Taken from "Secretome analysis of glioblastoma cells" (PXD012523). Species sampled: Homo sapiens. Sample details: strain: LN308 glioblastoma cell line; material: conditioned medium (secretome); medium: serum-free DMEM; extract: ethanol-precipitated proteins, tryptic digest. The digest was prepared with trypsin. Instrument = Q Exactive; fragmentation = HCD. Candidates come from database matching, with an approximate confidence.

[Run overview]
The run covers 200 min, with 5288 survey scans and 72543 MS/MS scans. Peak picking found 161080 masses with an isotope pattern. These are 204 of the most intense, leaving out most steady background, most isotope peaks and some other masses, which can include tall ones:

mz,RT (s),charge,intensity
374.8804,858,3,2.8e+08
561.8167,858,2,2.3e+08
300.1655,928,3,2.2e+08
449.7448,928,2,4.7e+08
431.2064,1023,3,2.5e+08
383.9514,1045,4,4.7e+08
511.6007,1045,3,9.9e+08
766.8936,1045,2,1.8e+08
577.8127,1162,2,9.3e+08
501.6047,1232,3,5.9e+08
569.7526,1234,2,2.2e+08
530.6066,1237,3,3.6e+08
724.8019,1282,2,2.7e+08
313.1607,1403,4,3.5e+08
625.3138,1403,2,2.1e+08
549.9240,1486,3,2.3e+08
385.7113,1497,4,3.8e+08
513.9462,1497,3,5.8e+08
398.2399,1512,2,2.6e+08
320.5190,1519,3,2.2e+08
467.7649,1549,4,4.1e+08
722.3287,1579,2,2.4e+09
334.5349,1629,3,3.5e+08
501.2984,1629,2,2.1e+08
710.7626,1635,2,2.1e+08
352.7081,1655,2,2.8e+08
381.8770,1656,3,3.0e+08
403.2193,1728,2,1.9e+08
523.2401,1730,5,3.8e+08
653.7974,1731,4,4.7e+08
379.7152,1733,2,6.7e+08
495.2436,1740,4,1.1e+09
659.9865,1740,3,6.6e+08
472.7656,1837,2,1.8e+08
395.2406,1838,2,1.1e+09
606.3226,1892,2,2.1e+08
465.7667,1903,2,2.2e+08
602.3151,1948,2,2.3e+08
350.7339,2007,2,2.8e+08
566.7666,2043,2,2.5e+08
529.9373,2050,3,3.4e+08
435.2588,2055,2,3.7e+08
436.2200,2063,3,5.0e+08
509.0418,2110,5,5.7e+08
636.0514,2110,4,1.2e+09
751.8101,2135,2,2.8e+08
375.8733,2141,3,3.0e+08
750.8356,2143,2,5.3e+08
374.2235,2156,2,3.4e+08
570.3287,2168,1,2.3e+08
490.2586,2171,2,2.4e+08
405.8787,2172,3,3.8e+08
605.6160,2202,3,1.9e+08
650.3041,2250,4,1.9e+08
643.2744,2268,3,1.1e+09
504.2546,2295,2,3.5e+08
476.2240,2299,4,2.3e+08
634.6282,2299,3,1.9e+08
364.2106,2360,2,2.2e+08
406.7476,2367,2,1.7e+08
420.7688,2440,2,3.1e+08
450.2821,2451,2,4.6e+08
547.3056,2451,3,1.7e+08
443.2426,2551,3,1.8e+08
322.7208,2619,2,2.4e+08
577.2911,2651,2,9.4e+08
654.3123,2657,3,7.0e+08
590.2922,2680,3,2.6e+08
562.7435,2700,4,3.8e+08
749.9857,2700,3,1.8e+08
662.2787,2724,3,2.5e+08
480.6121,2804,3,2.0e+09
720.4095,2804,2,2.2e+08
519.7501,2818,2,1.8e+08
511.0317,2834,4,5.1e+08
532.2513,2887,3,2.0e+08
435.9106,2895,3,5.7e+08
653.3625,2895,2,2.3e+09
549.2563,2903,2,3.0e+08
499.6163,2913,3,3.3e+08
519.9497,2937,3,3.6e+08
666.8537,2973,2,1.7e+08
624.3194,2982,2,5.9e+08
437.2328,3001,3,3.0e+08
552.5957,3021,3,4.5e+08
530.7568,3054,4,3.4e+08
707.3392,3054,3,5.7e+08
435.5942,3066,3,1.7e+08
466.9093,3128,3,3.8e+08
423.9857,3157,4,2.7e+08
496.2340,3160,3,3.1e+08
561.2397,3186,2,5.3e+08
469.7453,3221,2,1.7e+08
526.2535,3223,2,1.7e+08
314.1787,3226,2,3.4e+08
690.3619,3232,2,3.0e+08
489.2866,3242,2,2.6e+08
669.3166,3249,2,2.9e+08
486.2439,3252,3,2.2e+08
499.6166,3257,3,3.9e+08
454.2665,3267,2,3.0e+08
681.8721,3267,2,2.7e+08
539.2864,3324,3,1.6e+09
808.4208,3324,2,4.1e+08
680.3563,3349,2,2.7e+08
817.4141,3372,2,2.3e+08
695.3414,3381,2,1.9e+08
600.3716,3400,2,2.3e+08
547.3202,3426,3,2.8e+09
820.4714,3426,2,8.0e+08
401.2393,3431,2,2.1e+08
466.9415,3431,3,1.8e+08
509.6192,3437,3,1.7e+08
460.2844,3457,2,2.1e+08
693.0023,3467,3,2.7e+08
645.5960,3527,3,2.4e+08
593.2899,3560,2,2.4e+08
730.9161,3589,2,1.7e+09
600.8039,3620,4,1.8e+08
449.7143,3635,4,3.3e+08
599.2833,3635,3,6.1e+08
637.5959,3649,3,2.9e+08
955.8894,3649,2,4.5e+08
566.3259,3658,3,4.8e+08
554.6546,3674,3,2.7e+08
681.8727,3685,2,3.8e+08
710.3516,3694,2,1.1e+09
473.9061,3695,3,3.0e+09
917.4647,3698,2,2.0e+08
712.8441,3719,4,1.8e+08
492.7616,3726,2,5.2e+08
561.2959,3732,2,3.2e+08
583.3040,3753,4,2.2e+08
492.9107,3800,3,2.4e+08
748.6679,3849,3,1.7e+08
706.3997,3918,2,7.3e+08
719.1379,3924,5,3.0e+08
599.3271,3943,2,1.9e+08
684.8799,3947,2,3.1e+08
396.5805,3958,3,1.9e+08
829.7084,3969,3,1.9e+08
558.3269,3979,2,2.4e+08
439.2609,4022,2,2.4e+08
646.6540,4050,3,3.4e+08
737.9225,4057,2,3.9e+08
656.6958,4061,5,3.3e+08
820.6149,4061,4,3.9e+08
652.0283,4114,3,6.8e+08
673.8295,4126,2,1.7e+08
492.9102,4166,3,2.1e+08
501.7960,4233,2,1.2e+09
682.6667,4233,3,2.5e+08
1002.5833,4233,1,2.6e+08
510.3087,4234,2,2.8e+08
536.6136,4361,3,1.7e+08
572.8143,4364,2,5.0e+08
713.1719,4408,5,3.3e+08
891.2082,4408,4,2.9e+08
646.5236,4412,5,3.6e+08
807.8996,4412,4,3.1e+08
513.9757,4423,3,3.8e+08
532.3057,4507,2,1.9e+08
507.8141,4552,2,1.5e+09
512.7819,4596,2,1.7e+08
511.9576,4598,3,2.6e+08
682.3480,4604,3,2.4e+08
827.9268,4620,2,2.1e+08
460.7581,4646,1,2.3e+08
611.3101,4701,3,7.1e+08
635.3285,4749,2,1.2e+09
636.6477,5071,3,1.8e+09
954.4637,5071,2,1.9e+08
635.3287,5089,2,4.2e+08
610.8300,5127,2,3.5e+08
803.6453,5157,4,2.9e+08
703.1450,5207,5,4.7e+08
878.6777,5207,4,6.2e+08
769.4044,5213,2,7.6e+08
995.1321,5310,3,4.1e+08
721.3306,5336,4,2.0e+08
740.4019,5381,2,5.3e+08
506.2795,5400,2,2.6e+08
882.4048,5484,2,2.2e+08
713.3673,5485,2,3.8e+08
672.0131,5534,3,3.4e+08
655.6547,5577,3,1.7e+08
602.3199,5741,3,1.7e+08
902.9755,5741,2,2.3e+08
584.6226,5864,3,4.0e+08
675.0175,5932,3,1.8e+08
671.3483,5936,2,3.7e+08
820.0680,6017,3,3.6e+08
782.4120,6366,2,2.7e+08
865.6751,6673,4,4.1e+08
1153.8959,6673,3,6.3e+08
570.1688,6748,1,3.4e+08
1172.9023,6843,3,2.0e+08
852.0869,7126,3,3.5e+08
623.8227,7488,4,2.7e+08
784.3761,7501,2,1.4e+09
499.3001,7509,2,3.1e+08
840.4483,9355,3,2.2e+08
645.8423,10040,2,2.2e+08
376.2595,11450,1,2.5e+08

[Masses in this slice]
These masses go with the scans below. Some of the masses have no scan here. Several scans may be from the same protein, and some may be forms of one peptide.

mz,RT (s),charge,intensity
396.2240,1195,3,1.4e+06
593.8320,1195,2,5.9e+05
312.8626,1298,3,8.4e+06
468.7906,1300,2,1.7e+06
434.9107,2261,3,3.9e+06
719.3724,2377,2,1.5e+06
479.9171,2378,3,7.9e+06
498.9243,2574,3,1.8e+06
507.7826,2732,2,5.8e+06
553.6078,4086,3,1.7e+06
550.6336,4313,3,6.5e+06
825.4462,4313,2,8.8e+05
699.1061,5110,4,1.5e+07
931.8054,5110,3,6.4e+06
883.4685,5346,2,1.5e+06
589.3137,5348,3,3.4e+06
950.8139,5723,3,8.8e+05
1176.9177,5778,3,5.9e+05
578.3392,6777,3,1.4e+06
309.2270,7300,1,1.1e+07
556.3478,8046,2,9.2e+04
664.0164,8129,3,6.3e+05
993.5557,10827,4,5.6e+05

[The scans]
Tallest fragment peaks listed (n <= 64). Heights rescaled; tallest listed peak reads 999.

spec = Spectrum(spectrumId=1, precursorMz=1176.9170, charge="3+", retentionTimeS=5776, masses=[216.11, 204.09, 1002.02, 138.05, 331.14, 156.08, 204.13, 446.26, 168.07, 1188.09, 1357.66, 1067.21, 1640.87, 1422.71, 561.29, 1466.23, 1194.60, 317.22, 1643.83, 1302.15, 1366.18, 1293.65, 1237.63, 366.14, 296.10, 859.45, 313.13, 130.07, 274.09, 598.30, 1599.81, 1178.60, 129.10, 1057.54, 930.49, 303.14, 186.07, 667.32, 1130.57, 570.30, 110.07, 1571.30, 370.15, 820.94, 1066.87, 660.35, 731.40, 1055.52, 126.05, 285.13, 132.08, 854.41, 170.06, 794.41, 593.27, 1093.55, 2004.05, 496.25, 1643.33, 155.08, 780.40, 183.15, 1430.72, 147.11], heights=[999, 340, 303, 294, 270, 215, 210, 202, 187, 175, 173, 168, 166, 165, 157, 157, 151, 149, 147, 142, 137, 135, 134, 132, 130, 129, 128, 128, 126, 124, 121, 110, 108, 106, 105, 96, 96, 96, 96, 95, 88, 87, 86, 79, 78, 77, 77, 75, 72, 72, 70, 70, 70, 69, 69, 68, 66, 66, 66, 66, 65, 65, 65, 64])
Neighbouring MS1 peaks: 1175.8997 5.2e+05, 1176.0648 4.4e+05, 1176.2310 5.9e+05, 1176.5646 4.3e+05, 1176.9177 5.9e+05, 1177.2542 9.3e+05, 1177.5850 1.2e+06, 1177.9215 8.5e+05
Putative peptide: [+57.0215]-WSGPLSLQEVDEQPQHPLHVTYAGAAVDELGK, probability 0.85
Interpreted peaks:
mz,ion
216.11,a1
1002.02,y19(2+)
331.14,b2
204.13,y2
446.26,y4
1188.09,y22(2+)
1357.66,y25-NH3(2+)
1640.87,y16
1422.71,y26(2+)
561.29,y5
1466.23,y27(2+)
1194.60,y12
317.22,y3
1643.83,y31(2+)+i
1302.15,y24(2+)
1366.18,y25(2+)
1237.63,y23(2+)
859.45,y9
313.13,b2-H2O
598.30,b5
1599.81,y30(2+)
129.10,y1-H2O
1057.54,y20-NH3(2+)
930.49,y10
303.14,a2
667.32,b6-H2O
1130.57,y21(2+)
570.30,a5
110.07,immonium H
1571.30,y29(2+)
370.15,b3-H2O
820.94,y16(2+)
1066.87,y30(3+)
660.35,y6
731.40,y7
1055.52,b9
1093.55,y11
1643.33,y31(2+)
155.08,int. GP
780.40,b7-H2O
1430.72,y14
147.11,y1

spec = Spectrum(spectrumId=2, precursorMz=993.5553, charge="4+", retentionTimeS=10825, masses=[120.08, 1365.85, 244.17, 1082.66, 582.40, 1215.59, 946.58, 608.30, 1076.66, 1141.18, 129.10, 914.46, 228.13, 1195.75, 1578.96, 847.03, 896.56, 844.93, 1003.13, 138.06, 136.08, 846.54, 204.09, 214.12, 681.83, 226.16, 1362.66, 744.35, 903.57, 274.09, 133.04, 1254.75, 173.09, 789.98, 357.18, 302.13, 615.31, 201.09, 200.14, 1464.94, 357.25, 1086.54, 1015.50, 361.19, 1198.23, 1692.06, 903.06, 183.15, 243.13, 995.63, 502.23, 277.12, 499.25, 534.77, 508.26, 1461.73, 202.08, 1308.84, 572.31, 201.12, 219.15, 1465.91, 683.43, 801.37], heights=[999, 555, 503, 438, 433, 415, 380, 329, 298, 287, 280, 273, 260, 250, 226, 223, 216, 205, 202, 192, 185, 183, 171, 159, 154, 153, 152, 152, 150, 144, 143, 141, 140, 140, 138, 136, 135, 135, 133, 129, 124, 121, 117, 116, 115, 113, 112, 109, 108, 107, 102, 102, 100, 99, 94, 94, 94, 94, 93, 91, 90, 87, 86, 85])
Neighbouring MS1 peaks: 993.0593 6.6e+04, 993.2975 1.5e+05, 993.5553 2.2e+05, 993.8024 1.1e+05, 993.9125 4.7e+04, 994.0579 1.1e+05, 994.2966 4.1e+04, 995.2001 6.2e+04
Putative peptide: SNDGKIEGLTAEFVNLEFLSLINVGLISVSNLPKLPK at M+2, probability 0.99
Interpreted peaks:
mz,ion
120.08,immonium F
1365.85,y13
244.17,y2
1082.66,y10
582.40,y5
1215.59,b12
946.58,y18(2+)
608.30,b12(2+)
1076.66,y20(2+)
1141.18,y21(2+)
129.10,y1-H2O
914.46,b9
228.13,int. NL
1195.75,y11
1578.96,y15
896.56,y8
844.93,b16(2+)
1003.13,y19(2+)
846.54,y16(2+)
214.12,int. VN
681.83,b13(2+)
226.16,y2-H2O
1362.66,b13
744.35,b7
903.57,y17(2+)+i
1254.75,y23(2+)
173.09,int. TA
789.98,y15(2+)
357.18,int. NLE
302.13,int. TAE
615.31,b6
201.09,int. AE
200.14,int. NL-CO
1464.94,y14
357.25,y3
1086.54,b11
1015.50,b10
361.19,int. FVN
1692.06,y16
903.06,y17(2+)
243.13,int. IE
995.63,y9
502.23,b5
277.12,int. EF
499.25,b10-H2O(2+)
534.77,b11-H2O(2+)
508.26,b10(2+)
1461.73,b14
202.08,b2
1308.84,y12
201.12,int. LS
683.43,y13(2+)
801.37,b8

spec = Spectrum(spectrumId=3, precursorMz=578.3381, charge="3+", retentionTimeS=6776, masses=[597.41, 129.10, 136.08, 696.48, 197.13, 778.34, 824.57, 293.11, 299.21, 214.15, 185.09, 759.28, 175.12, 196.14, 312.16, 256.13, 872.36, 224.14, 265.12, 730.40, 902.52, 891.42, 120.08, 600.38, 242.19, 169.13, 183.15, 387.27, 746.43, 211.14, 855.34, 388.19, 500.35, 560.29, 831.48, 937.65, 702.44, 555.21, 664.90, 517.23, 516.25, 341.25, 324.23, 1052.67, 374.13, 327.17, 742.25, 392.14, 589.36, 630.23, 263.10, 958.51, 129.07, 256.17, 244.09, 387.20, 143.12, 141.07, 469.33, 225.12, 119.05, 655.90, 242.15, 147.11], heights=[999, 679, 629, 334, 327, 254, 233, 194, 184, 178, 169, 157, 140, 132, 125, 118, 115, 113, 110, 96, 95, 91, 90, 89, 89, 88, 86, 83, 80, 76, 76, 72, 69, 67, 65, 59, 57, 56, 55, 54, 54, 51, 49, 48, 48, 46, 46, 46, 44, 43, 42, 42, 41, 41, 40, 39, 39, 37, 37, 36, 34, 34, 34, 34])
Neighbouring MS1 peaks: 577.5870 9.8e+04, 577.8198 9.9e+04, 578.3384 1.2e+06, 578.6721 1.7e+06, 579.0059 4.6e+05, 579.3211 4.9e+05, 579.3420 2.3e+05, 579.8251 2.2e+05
Putative peptide: QLYEFDIKVPLLVR, probability 0.99
Interpreted peaks:
mz,ion
597.41,y5
136.08,immonium Y
696.48,y6
197.13,int. VP
778.34,b6-H2O
824.57,y7
293.11,int. YE
299.21,y5(2+)
214.15,a2
175.12,y1
224.14,b2-H2O
265.12,int. YE-CO
891.42,b7-H2O
120.08,immonium F
600.38,y10(2+)
242.19,int. IK
169.13,int. VP-CO
183.15,int. PL-CO
387.27,y3
746.43,y12(2+)
211.14,int. PL
388.19,b3-NH3
500.35,y4
560.29,b9-NH3(2+)
937.65,y8
555.21,int. YEFD
664.90,y11(2+)
517.23,b4-NH3
516.25,b4-H2O
341.25,int. IKV
324.23,int. PLL
1052.67,y9
374.13,int. EFD-H2O
392.14,int. EFD
263.10,int. FD
387.20,b3-H2O
469.33,y8(2+)
225.12,b2-NH3
655.90,y11-H2O(2+)
242.15,b2

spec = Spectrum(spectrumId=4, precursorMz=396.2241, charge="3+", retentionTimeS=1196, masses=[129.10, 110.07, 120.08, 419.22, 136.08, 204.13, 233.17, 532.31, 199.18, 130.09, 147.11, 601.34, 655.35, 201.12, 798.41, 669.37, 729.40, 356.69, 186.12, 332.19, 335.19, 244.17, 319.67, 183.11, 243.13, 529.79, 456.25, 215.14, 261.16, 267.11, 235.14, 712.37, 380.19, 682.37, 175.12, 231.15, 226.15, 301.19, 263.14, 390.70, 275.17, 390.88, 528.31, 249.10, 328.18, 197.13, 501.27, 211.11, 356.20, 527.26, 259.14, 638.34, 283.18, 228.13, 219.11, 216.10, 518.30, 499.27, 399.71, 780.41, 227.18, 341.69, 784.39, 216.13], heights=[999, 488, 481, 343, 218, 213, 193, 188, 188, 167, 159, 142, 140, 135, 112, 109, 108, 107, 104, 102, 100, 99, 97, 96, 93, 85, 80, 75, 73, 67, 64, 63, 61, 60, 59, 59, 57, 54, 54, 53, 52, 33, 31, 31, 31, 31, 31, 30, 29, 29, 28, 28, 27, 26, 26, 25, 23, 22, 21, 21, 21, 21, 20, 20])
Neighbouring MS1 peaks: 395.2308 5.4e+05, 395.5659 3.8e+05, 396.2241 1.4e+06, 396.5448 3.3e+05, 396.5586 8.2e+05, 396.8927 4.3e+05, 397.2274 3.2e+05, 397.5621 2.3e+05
Putative peptide: KFLEHLSGAGK, probability 0.99
Interpreted peaks:
mz,ion
129.10,y1-H2O
110.07,immonium H
120.08,immonium F
419.22,y5
204.13,y2
233.17,int. FL-CO
532.31,y6
130.09,y1-NH3
147.11,y1
655.35,b5
201.12,int. LS
798.41,y8
669.37,y7
186.12,b3-H2O(2+)
332.19,y4
335.19,y7(2+)
319.67,b5-NH3(2+)
183.11,int. LS-H2O
243.13,int. LE
529.79,y10(2+)
456.25,y9(2+)
215.14,int. LE-CO
261.16,int. FL
267.11,int. EH
380.19,int. LEH
390.70,y8-H2O(2+)
275.17,y3
249.10,int. EH-H2O
328.18,b5(2+)
501.27,b4-NH3
527.26,int. FLEH
259.14,b2-NH3
216.10,int. SGA
518.30,b4
399.71,y8(2+)
780.41,y8-H2O

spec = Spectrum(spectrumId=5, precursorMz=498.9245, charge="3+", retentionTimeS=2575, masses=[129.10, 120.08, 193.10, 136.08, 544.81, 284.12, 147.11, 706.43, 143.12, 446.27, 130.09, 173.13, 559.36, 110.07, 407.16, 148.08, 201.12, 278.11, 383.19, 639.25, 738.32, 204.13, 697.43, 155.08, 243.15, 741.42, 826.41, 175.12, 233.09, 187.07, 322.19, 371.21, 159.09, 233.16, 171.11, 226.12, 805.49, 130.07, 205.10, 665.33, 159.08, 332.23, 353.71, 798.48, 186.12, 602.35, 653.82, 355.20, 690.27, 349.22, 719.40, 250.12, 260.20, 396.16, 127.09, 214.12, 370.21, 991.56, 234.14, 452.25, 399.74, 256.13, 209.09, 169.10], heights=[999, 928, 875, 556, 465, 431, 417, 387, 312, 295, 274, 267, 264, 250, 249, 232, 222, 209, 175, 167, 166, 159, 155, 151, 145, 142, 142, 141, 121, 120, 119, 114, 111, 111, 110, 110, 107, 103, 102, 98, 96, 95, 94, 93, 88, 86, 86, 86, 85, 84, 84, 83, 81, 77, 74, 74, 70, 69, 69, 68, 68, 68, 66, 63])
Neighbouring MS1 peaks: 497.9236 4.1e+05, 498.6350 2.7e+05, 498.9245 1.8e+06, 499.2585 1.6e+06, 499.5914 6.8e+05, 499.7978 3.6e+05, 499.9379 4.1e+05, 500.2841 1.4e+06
Putative peptide: [+57.0215]-YGEPGEVFINKGK, probability 0.70
Interpreted peaks:
mz,ion
129.10,y1-H2O
120.08,immonium F
193.10,a1
136.08,immonium Y
544.81,y10(2+)
284.12,int. GEP
147.11,y1
706.43,y6
446.27,y4
130.09,y1-NH3
559.36,y5
407.16,b3
278.11,b2
383.19,int. PGEV
204.13,y2
155.08,int. PG
243.15,int. NK
187.07,int. GE
805.49,y7
159.08,int. GE-CO
332.23,y3
353.71,y6(2+)
186.12,y2-H2O
690.27,b6
250.12,a2
127.09,int. PG-CO
991.56,y9

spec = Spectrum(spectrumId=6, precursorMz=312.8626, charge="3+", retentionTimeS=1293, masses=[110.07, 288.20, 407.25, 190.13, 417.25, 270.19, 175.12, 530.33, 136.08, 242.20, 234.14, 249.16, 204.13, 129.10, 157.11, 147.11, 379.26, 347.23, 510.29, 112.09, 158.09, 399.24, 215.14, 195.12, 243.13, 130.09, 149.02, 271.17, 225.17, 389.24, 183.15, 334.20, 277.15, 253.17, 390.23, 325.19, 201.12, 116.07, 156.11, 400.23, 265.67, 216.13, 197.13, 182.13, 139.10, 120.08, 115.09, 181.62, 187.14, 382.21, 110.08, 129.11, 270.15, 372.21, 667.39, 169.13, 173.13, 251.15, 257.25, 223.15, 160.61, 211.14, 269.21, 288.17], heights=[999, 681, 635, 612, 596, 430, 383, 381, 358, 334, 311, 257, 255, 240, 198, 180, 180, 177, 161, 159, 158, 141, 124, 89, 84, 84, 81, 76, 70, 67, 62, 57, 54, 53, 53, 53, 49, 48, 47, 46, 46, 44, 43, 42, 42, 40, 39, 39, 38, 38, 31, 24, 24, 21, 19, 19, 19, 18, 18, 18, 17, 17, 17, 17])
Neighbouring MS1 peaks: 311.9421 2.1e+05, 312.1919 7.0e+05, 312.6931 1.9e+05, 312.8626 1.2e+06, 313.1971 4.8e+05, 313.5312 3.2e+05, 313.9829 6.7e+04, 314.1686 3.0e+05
Putative peptide: RIHLELR, probability 0.99
Interpreted peaks:
mz,ion
110.07,immonium H
288.20,y2
407.25,b3
417.25,y3
270.19,b2
175.12,y1
530.33,y4
242.20,a2
204.13,b3(2+)
157.11,y1-H2O
379.26,a3
112.09,immonium R-NH3
158.09,y1-NH3
399.24,y3-H2O
215.14,int. LE-CO
195.12,b3-H2O(2+)
243.13,int. LE
389.24,b3-H2O
334.20,y5(2+)
253.17,b2-NH3
325.19,b5(2+)
265.67,y4(2+)
129.11,a1
667.39,y5
251.15,int. IH
223.15,int. IH-CO

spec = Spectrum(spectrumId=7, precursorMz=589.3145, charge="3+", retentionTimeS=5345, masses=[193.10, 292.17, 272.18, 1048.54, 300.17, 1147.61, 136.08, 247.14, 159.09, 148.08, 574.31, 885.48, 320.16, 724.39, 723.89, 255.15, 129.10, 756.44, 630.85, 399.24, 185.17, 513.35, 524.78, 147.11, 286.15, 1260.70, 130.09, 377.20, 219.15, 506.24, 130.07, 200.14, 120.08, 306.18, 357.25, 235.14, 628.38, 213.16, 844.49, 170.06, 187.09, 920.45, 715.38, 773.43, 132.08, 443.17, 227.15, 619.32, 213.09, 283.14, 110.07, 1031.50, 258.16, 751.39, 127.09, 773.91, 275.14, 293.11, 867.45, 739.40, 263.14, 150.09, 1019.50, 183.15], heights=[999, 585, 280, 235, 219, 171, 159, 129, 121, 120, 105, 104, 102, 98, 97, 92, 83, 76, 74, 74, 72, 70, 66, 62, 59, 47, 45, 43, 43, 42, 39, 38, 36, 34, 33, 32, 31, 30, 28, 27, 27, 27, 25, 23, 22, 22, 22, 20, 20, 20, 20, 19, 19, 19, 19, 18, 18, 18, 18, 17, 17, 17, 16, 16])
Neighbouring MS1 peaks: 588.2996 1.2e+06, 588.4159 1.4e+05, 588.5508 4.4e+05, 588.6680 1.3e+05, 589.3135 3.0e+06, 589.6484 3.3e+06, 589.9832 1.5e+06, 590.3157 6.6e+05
Putative peptide: [+57.0215]-YVWLVYEQDRPLK, probability 0.85
Interpreted peaks:
mz,ion
193.10,a1
292.17,a2
272.18,int. WL-CO
1048.54,y8
300.17,int. WL
1147.61,y9
136.08,immonium Y
159.09,immonium W
574.31,y9(2+)
885.48,y7
320.16,b2
724.39,y11(2+)+i
723.89,y11(2+)
129.10,y1-H2O
756.44,y6
630.85,y10(2+)
399.24,int. VWL
185.17,int. LV-CO
513.35,y4
524.78,y8(2+)
147.11,y1
286.15,int. VW
1260.70,y10
130.09,y1-NH3
506.24,b3
306.18,y5-NH3(2+)
357.25,y3
235.14,int. VY-CO
628.38,y5
213.16,int. LV
715.38,y11-NH3(2+)
773.43,y12(2+)
619.32,b4
258.16,int. VW-CO
293.11,int. YE
263.14,int. VY

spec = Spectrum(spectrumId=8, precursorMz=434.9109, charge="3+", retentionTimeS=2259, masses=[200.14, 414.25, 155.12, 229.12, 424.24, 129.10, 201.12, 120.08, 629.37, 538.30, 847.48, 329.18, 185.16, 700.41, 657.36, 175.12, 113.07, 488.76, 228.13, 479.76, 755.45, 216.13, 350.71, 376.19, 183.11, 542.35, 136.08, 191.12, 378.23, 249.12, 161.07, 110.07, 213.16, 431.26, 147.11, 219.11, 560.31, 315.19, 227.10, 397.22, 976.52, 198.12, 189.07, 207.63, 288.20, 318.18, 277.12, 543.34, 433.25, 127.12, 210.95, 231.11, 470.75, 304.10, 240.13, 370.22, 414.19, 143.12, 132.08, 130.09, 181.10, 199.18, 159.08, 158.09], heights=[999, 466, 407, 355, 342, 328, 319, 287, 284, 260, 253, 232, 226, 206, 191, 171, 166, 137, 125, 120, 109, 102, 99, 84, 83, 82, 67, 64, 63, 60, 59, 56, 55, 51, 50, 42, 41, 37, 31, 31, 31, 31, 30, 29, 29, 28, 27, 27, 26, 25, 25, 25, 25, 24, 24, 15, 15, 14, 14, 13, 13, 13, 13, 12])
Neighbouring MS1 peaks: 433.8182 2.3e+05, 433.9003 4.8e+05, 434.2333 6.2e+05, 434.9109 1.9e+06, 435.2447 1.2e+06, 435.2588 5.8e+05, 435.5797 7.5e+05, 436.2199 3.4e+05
Putative peptide: [+57.0215]-GIVEFASKPAAR, probability 0.60
Interpreted peaks:
mz,ion
200.14,a2
414.25,y4
229.12,int. VE
424.24,y8(2+)
201.12,int. VE-CO
120.08,immonium F
629.37,y6
538.30,y10(2+)
847.48,y8
185.16,int. IV-CO
700.41,y7
175.12,y1
488.76,y9(2+)
228.13,b2
479.76,y9-H2O(2+)
216.13,int. SK
350.71,y7(2+)
376.19,int. VEF
542.35,y5
191.12,int. FA-CO
249.12,int. EF-CO
213.16,int. IV
219.11,int. FA
315.19,y6(2+)
397.22,y4-NH3
976.52,y9
198.12,int. SK-H2O
207.63,y4(2+)
277.12,int. EF
240.13,int. PAA
159.08,int. AS
158.09,y1-NH3

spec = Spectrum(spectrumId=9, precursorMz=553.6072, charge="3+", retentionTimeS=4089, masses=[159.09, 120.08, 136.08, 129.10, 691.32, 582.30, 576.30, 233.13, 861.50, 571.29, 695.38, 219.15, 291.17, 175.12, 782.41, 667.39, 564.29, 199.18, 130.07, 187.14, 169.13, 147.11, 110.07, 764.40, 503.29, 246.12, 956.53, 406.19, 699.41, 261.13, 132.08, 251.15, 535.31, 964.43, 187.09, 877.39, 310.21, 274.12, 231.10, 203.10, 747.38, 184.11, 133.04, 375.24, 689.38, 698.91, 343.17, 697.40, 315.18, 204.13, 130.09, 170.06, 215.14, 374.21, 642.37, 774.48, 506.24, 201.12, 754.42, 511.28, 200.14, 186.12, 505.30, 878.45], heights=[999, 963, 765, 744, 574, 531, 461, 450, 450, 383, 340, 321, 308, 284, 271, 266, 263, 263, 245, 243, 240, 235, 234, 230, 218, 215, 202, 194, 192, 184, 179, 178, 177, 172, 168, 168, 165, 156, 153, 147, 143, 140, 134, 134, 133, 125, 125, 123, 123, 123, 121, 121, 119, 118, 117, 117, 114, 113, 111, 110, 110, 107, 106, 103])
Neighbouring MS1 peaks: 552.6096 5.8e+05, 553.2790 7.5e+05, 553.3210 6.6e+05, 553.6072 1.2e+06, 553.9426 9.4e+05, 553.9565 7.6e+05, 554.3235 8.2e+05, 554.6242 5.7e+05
Putative peptide: [+26.0157]-NRPTSISWDGLDSGK, probability 0.75
Interpreted peaks:
mz,ion
159.09,immonium W
129.10,y1-H2O
691.32,y7
582.30,b5
576.30,y6
695.38,b6
291.17,y3
782.41,b7
667.39,a6
564.29,b5-H2O
147.11,y1
764.40,b7-H2O
406.19,y4
964.43,y9
204.13,y2
130.09,y1-NH3
754.42,a7
186.12,y2-H2O

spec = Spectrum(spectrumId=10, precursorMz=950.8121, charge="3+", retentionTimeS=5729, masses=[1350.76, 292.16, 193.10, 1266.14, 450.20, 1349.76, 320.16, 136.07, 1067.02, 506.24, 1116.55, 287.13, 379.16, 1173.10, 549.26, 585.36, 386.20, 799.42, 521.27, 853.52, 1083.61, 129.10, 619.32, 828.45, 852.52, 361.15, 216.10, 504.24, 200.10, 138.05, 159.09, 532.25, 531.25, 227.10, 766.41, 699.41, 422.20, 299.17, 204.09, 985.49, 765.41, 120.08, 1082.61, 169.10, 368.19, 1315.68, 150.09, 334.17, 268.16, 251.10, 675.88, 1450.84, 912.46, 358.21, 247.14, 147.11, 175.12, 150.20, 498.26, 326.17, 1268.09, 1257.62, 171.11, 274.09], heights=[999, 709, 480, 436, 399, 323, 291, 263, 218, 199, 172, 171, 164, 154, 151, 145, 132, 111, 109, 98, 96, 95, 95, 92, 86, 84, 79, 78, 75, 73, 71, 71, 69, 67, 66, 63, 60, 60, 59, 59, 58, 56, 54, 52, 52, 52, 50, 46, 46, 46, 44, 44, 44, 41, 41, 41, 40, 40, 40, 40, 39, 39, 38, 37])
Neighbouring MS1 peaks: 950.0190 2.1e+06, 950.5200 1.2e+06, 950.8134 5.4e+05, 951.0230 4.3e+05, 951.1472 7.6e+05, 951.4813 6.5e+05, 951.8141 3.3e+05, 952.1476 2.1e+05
Putative peptide: [+57.0215]-YVWLVYEQDRPLKC[+57.0215]DEPILSNR, probability 0.35
Interpreted peaks:
mz,ion
292.16,a2
193.10,a1
1266.14,y20(2+)
320.16,b2
136.07,immonium Y
1067.02,y17(2+)
506.24,b3
1116.55,y18(2+)
1173.10,y19(2+)
799.42,y13(2+)
619.32,b4
828.45,y7
159.09,immonium W
227.10,int. EP
699.41,y6
985.49,y16(2+)
1315.68,y21(2+)
912.46,y15-NH3(2+)
175.12,y1
1257.62,y20-NH3(2+)

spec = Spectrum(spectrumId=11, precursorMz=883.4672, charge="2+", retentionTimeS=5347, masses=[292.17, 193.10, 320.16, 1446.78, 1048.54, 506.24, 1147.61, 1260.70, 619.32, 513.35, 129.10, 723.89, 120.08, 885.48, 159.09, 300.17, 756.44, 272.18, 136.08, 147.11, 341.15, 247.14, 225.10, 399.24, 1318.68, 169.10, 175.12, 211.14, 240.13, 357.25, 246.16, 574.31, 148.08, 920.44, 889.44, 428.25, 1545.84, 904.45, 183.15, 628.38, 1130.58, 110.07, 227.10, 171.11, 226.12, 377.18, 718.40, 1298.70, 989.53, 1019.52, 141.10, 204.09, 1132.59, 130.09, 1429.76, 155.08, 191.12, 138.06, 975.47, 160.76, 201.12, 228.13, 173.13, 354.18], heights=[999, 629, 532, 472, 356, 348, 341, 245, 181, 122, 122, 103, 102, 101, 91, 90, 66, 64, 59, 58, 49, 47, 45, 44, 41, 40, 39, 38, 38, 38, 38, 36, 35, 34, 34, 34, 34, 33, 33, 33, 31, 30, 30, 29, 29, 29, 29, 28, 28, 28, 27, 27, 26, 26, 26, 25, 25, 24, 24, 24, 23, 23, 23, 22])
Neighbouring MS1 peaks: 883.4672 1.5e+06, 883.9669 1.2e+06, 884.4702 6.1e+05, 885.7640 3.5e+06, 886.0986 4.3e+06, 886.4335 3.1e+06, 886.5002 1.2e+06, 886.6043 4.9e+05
Same neutral mass as scan 7, in a different charge state and at about the same time. Shared peaks include that scan's y5, y6, y7, y8, y9, y9(2+), y10 and y11(2+).
Putative peptide: [+57.0215]-YVWLVYEQDRPLK, probability 0.85
Interpreted peaks:
mz,ion
292.17,a2
193.10,a1
320.16,b2
1446.78,y11
1048.54,y8
506.24,b3
1147.61,y9
1260.70,y10
619.32,b4
513.35,y4
129.10,y1-H2O
723.89,y11(2+)
885.48,y7
159.09,immonium W
300.17,int. WL
756.44,y6
272.18,int. WL-CO
136.08,immonium Y
147.11,y1
399.24,int. VWL
211.14,int. PL
357.25,y3
574.31,y9(2+)
1545.84,y12
183.15,int. PL-CO
628.38,y5
1130.58,y9-NH3
718.40,b5
130.09,y1-NH3

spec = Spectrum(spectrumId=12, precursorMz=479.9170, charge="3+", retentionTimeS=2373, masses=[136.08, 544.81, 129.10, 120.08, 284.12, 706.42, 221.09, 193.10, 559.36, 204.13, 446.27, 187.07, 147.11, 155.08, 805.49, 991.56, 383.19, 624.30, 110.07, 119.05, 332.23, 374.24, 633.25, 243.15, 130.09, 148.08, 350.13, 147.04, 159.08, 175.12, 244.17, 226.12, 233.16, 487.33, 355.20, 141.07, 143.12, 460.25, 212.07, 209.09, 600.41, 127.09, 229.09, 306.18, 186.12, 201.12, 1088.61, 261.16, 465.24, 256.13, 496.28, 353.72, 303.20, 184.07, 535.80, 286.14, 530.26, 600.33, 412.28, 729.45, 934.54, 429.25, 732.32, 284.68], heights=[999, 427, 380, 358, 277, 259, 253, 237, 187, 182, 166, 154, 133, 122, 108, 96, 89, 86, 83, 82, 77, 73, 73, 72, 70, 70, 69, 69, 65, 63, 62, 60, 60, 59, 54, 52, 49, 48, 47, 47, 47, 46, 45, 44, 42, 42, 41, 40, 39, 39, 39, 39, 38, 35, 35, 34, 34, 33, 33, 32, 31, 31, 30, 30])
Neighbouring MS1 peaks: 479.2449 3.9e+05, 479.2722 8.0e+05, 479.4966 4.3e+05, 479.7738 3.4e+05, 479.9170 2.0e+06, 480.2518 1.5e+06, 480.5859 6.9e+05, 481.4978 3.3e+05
Putative peptide: YGEPGEVFINKGK, probability 0.99
Interpreted peaks:
mz,ion
136.08,immonium Y
544.81,y10(2+)
129.10,y1-H2O
120.08,immonium F
284.12,int. GEP
706.42,y6
221.09,b2
193.10,a2
559.36,y5
204.13,y2
446.27,y4
187.07,int. GE
147.11,y1
155.08,int. PG
805.49,y7
991.56,y9
383.19,int. PGEV
332.23,y3
633.25,b6
243.15,int. NK
130.09,y1-NH3
350.13,b3
159.08,int. GE-CO
233.16,int. FI-CO
127.09,int. PG-CO
186.12,y2-H2O
1088.61,y10
261.16,int. FI
496.28,y9(2+)
353.72,y6(2+)
535.80,y10-H2O(2+)
286.14,int. GEV
530.26,int. PGEVF
600.33,y11-H2O(2+)
934.54,y8
429.25,y4-NH3
732.32,b7

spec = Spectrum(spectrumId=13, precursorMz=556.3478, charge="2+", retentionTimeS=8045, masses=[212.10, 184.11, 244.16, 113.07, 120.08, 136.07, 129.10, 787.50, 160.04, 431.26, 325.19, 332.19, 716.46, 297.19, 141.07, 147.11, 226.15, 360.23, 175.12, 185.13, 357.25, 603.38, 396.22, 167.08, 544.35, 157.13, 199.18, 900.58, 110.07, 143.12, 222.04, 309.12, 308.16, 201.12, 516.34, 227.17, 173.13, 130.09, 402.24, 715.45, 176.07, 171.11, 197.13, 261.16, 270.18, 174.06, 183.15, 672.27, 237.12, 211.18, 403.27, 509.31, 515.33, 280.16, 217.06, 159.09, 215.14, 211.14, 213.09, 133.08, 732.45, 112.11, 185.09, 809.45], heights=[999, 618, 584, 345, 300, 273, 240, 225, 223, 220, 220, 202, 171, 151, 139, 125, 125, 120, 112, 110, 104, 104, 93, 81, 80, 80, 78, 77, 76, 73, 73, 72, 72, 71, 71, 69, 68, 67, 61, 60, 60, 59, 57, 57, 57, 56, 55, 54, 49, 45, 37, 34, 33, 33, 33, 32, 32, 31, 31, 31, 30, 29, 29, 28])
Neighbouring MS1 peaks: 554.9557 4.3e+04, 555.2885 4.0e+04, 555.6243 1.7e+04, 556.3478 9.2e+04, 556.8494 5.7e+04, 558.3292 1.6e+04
Putative peptide: [+26.0157]-NALALFVLPK, probability 0.85
Interpreted peaks:
mz,ion
212.10,b2
184.11,a2
244.16,y2
113.07,a1
120.08,immonium F
129.10,y1-H2O
787.50,y7
431.26,int. ALFV
325.19,b3
332.19,int. ALF
716.46,y6
297.19,a3
141.07,b1
147.11,y1
226.15,y2-H2O
360.23,int. LFV
185.13,int. AL
357.25,y3
603.38,y5
396.22,b4
157.13,int. AL-CO
900.58,y8
308.16,b3-NH3
130.09,y1-NH3
261.16,int. LF
183.15,int. LP-CO
509.31,b5
211.14,int. LP

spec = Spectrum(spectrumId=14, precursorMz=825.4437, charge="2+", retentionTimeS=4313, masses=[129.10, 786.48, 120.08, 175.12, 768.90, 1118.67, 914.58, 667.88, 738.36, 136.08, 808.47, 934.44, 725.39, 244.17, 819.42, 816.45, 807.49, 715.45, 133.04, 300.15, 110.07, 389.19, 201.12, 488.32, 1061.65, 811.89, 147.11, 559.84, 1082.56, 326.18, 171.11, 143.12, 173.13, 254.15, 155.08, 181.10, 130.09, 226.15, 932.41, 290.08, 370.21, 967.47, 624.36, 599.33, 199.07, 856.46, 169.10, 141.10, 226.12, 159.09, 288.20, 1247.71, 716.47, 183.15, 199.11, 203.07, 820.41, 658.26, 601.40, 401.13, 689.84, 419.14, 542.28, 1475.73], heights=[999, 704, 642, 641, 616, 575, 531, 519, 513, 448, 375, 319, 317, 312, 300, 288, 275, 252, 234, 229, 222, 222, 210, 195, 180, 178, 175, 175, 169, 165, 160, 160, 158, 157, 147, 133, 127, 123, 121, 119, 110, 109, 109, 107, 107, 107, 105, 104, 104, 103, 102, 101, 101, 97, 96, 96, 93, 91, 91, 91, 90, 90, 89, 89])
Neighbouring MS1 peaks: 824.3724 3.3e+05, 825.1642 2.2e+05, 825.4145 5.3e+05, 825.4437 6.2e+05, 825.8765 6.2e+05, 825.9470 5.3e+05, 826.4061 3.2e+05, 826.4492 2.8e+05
Putative peptide: ISDSEGFKANLSLLR, probability 0.99
Interpreted peaks:
mz,ion
786.48,y7
120.08,immonium F
175.12,y1
768.90,y14(2+)
1118.67,y10
914.58,y8
667.88,y12(2+)
725.39,y13(2+)
816.45,prec-H2O(2+)
715.45,y6
201.12,b2
488.32,y4
1061.65,y9
559.84,y10(2+)
173.13,a2
624.36,y11(2+)
288.20,y2
1247.71,y11
203.07,int. SD
601.40,y5
419.14,int. SDSE

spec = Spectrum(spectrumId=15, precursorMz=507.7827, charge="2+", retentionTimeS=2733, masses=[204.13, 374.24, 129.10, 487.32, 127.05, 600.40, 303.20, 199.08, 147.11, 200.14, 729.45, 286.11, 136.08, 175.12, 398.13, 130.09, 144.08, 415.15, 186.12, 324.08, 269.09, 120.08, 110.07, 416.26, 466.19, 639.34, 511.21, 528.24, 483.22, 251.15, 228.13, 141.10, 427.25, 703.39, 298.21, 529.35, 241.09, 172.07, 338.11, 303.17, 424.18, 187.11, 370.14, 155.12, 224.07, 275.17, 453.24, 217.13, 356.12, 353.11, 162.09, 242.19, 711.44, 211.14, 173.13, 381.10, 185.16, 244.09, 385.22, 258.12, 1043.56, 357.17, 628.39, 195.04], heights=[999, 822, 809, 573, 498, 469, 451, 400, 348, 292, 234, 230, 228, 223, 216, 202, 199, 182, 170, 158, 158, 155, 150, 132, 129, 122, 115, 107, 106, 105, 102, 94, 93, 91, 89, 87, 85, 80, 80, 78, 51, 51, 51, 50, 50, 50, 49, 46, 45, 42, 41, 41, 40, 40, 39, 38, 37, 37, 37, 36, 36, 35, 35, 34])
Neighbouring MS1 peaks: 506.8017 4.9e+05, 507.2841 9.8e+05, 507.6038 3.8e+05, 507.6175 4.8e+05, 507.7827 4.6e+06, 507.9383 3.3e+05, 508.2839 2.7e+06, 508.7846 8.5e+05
Putative peptide: unassigned

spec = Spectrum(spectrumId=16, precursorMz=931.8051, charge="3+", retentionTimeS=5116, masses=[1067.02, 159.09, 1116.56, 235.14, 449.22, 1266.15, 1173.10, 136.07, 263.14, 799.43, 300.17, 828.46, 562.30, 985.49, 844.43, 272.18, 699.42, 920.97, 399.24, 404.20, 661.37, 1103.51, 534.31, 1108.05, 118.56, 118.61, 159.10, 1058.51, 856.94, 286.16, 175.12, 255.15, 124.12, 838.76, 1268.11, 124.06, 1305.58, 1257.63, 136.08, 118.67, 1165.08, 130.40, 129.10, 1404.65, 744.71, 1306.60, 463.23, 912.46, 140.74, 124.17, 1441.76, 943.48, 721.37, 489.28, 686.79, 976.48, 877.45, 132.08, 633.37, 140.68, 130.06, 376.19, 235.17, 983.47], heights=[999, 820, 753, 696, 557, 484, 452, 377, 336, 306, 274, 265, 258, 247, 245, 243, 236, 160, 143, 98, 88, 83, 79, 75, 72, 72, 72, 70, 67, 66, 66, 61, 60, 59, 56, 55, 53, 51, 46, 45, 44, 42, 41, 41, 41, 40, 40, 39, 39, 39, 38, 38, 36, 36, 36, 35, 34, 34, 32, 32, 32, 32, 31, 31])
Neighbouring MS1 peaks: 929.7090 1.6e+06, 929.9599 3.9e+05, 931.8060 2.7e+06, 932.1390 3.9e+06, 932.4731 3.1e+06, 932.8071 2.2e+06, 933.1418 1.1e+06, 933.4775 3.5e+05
Putative peptide: YVWLVYEQDRPLKC[+57.0215]DEPILSNR, probability 0.99
Interpreted peaks:
mz,ion
1067.02,y17(2+)
159.09,immonium W
1116.56,y18(2+)
235.14,a2
449.22,b3
1266.15,y20(2+)
1173.10,y19(2+)
136.07,immonium Y
263.14,b2
799.43,y13(2+)
300.17,int. WL
828.46,y7
562.30,b4
985.49,y16(2+)
844.43,y20(3+)
272.18,int. WL-CO
699.42,y6
920.97,y15(2+)
399.24,int. VWL
661.37,b5
1103.51,y9
534.31,a4
1108.05,y18-NH3(2+)
1058.51,y17-NH3(2+)
856.94,y14(2+)
286.16,int. VW
175.12,y1
1257.63,y20-NH3(2+)
912.46,y15-NH3(2+)
1441.76,y12
943.48,y8
721.37,y12(2+)
489.28,y4
976.48,y16-H2O(2+)
877.45,y21(3+)
633.37,a5
376.19,y3
983.47,b15(2+)

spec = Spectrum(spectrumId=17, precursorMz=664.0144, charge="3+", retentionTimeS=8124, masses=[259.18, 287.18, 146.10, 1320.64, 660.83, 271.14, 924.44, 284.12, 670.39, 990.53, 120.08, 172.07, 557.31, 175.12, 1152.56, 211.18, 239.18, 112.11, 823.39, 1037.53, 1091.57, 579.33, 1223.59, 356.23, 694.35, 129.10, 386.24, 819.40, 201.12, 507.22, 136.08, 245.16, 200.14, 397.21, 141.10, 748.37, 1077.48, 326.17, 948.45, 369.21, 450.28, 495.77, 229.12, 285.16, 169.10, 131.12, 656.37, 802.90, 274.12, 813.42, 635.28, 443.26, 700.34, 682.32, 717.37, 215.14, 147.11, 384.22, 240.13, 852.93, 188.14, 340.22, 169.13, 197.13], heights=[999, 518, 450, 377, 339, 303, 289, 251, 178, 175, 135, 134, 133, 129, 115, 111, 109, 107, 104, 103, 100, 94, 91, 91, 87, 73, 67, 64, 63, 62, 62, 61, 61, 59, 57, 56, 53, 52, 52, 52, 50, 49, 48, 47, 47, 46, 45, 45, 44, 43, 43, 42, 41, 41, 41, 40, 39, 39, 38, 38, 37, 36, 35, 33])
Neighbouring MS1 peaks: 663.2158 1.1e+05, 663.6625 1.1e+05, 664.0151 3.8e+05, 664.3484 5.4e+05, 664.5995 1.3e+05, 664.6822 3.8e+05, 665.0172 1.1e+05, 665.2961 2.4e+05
Putative peptide: [+26.0157]-LFVGNLPADITEDEFKR, probability 0.90
Interpreted peaks:
mz,ion
259.18,a2
287.18,b2
1320.64,y11
660.83,y11(2+)
271.14,int. VGN
924.44,y7
284.12,int. PAD
670.39,b6
120.08,immonium F
172.07,int. GN
557.31,b5
175.12,y1
1152.56,y9
112.11,a1
823.39,y6
1037.53,y8
579.33,y4
1223.59,y10
694.35,y5
386.24,b3
201.12,int. DI-CO
397.21,int. LPAD
141.10,int. PA-CO
450.28,y3
229.12,int. DI
285.16,int. GNL
169.10,int. PA
802.90,y14(2+)
443.26,b4
717.37,y12(2+)
215.14,int. IT
384.22,int. VGNL
197.13,int. IT-H2O

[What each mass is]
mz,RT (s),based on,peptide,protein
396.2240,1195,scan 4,KFLEHLSGAGK,PFKP
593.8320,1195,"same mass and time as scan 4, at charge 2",KFLEHLSGAGK,PFKP
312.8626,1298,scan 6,RIHLELR,ANP32B (or a close relative)
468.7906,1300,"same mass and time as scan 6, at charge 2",RIHLELR,ANP32B (or a close relative)
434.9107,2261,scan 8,[+57.0215]-GIVEFASKPAAR (uncertain),"SFPQ, if the peptide is right"
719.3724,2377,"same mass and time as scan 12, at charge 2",YGEPGEVFINKGK,SFPQ
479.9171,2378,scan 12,YGEPGEVFINKGK,SFPQ
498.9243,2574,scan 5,[+57.0215]-YGEPGEVFINKGK (uncertain),"SFPQ, if the peptide is right"
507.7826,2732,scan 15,no label,-
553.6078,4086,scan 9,[+26.0157]-NRPTSISWDGLDSGK (uncertain),"PEBP1, if the peptide is right"
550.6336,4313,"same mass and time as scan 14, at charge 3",ISDSEGFKANLSLLR,SFPQ
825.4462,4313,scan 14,ISDSEGFKANLSLLR,SFPQ
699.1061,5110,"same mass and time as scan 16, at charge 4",YVWLVYEQDRPLKC[+57.0215]DEPILSNR,PEBP1
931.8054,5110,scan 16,YVWLVYEQDRPLKC[+57.0215]DEPILSNR,PEBP1
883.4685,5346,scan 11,[+57.0215]-YVWLVYEQDRPLK,PEBP1
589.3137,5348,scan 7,[+57.0215]-YVWLVYEQDRPLK,PEBP1
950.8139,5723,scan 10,[+57.0215]-YVWLVYEQDRPLKC[+57.0215]DEPILSNR (only a guess),"PEBP1, if the peptide is right"
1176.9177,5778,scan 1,[+57.0215]-WSGPLSLQEVDEQPQHPLHVTYAGAAVDELGK,PEBP1
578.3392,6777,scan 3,QLYEFDIKVPLLVR,GNS
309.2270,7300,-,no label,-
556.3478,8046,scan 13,[+26.0157]-NALALFVLPK,SERPINA7
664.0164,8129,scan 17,[+26.0157]-LFVGNLPADITEDEFKR,SFPQ
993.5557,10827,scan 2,SNDGKIEGLTAEFVNLEFLSLINVGLISVSNLPKLPK at M+2,ANP32B

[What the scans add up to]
- Scans 1, 7, 11 and 16: 3 peptides of Phosphatidylethanolamine-binding protein 1 (PEBP1, P30086). These scans cover residues 8-39 and 120-141 of its 187 residues. Scans 9 and 10 may belong here too.
- Scans 2 and 6: 2 peptides of Acidic leucine-rich nuclear phosphoprotein 32 family member B (ANP32B, Q92688). These scans cover residues 6-12 and 29-65 of its 251 residues. 1 of the peptides could also come from a close relative.
- Scans 12, 14 and 17: 3 peptides of Splicing factor, proline- and glutamine-rich (SFPQ, P23246). These scans cover residues 272-286, 299-315 and 320-332 of its 707 residues. Scans 5 and 8 may belong here too.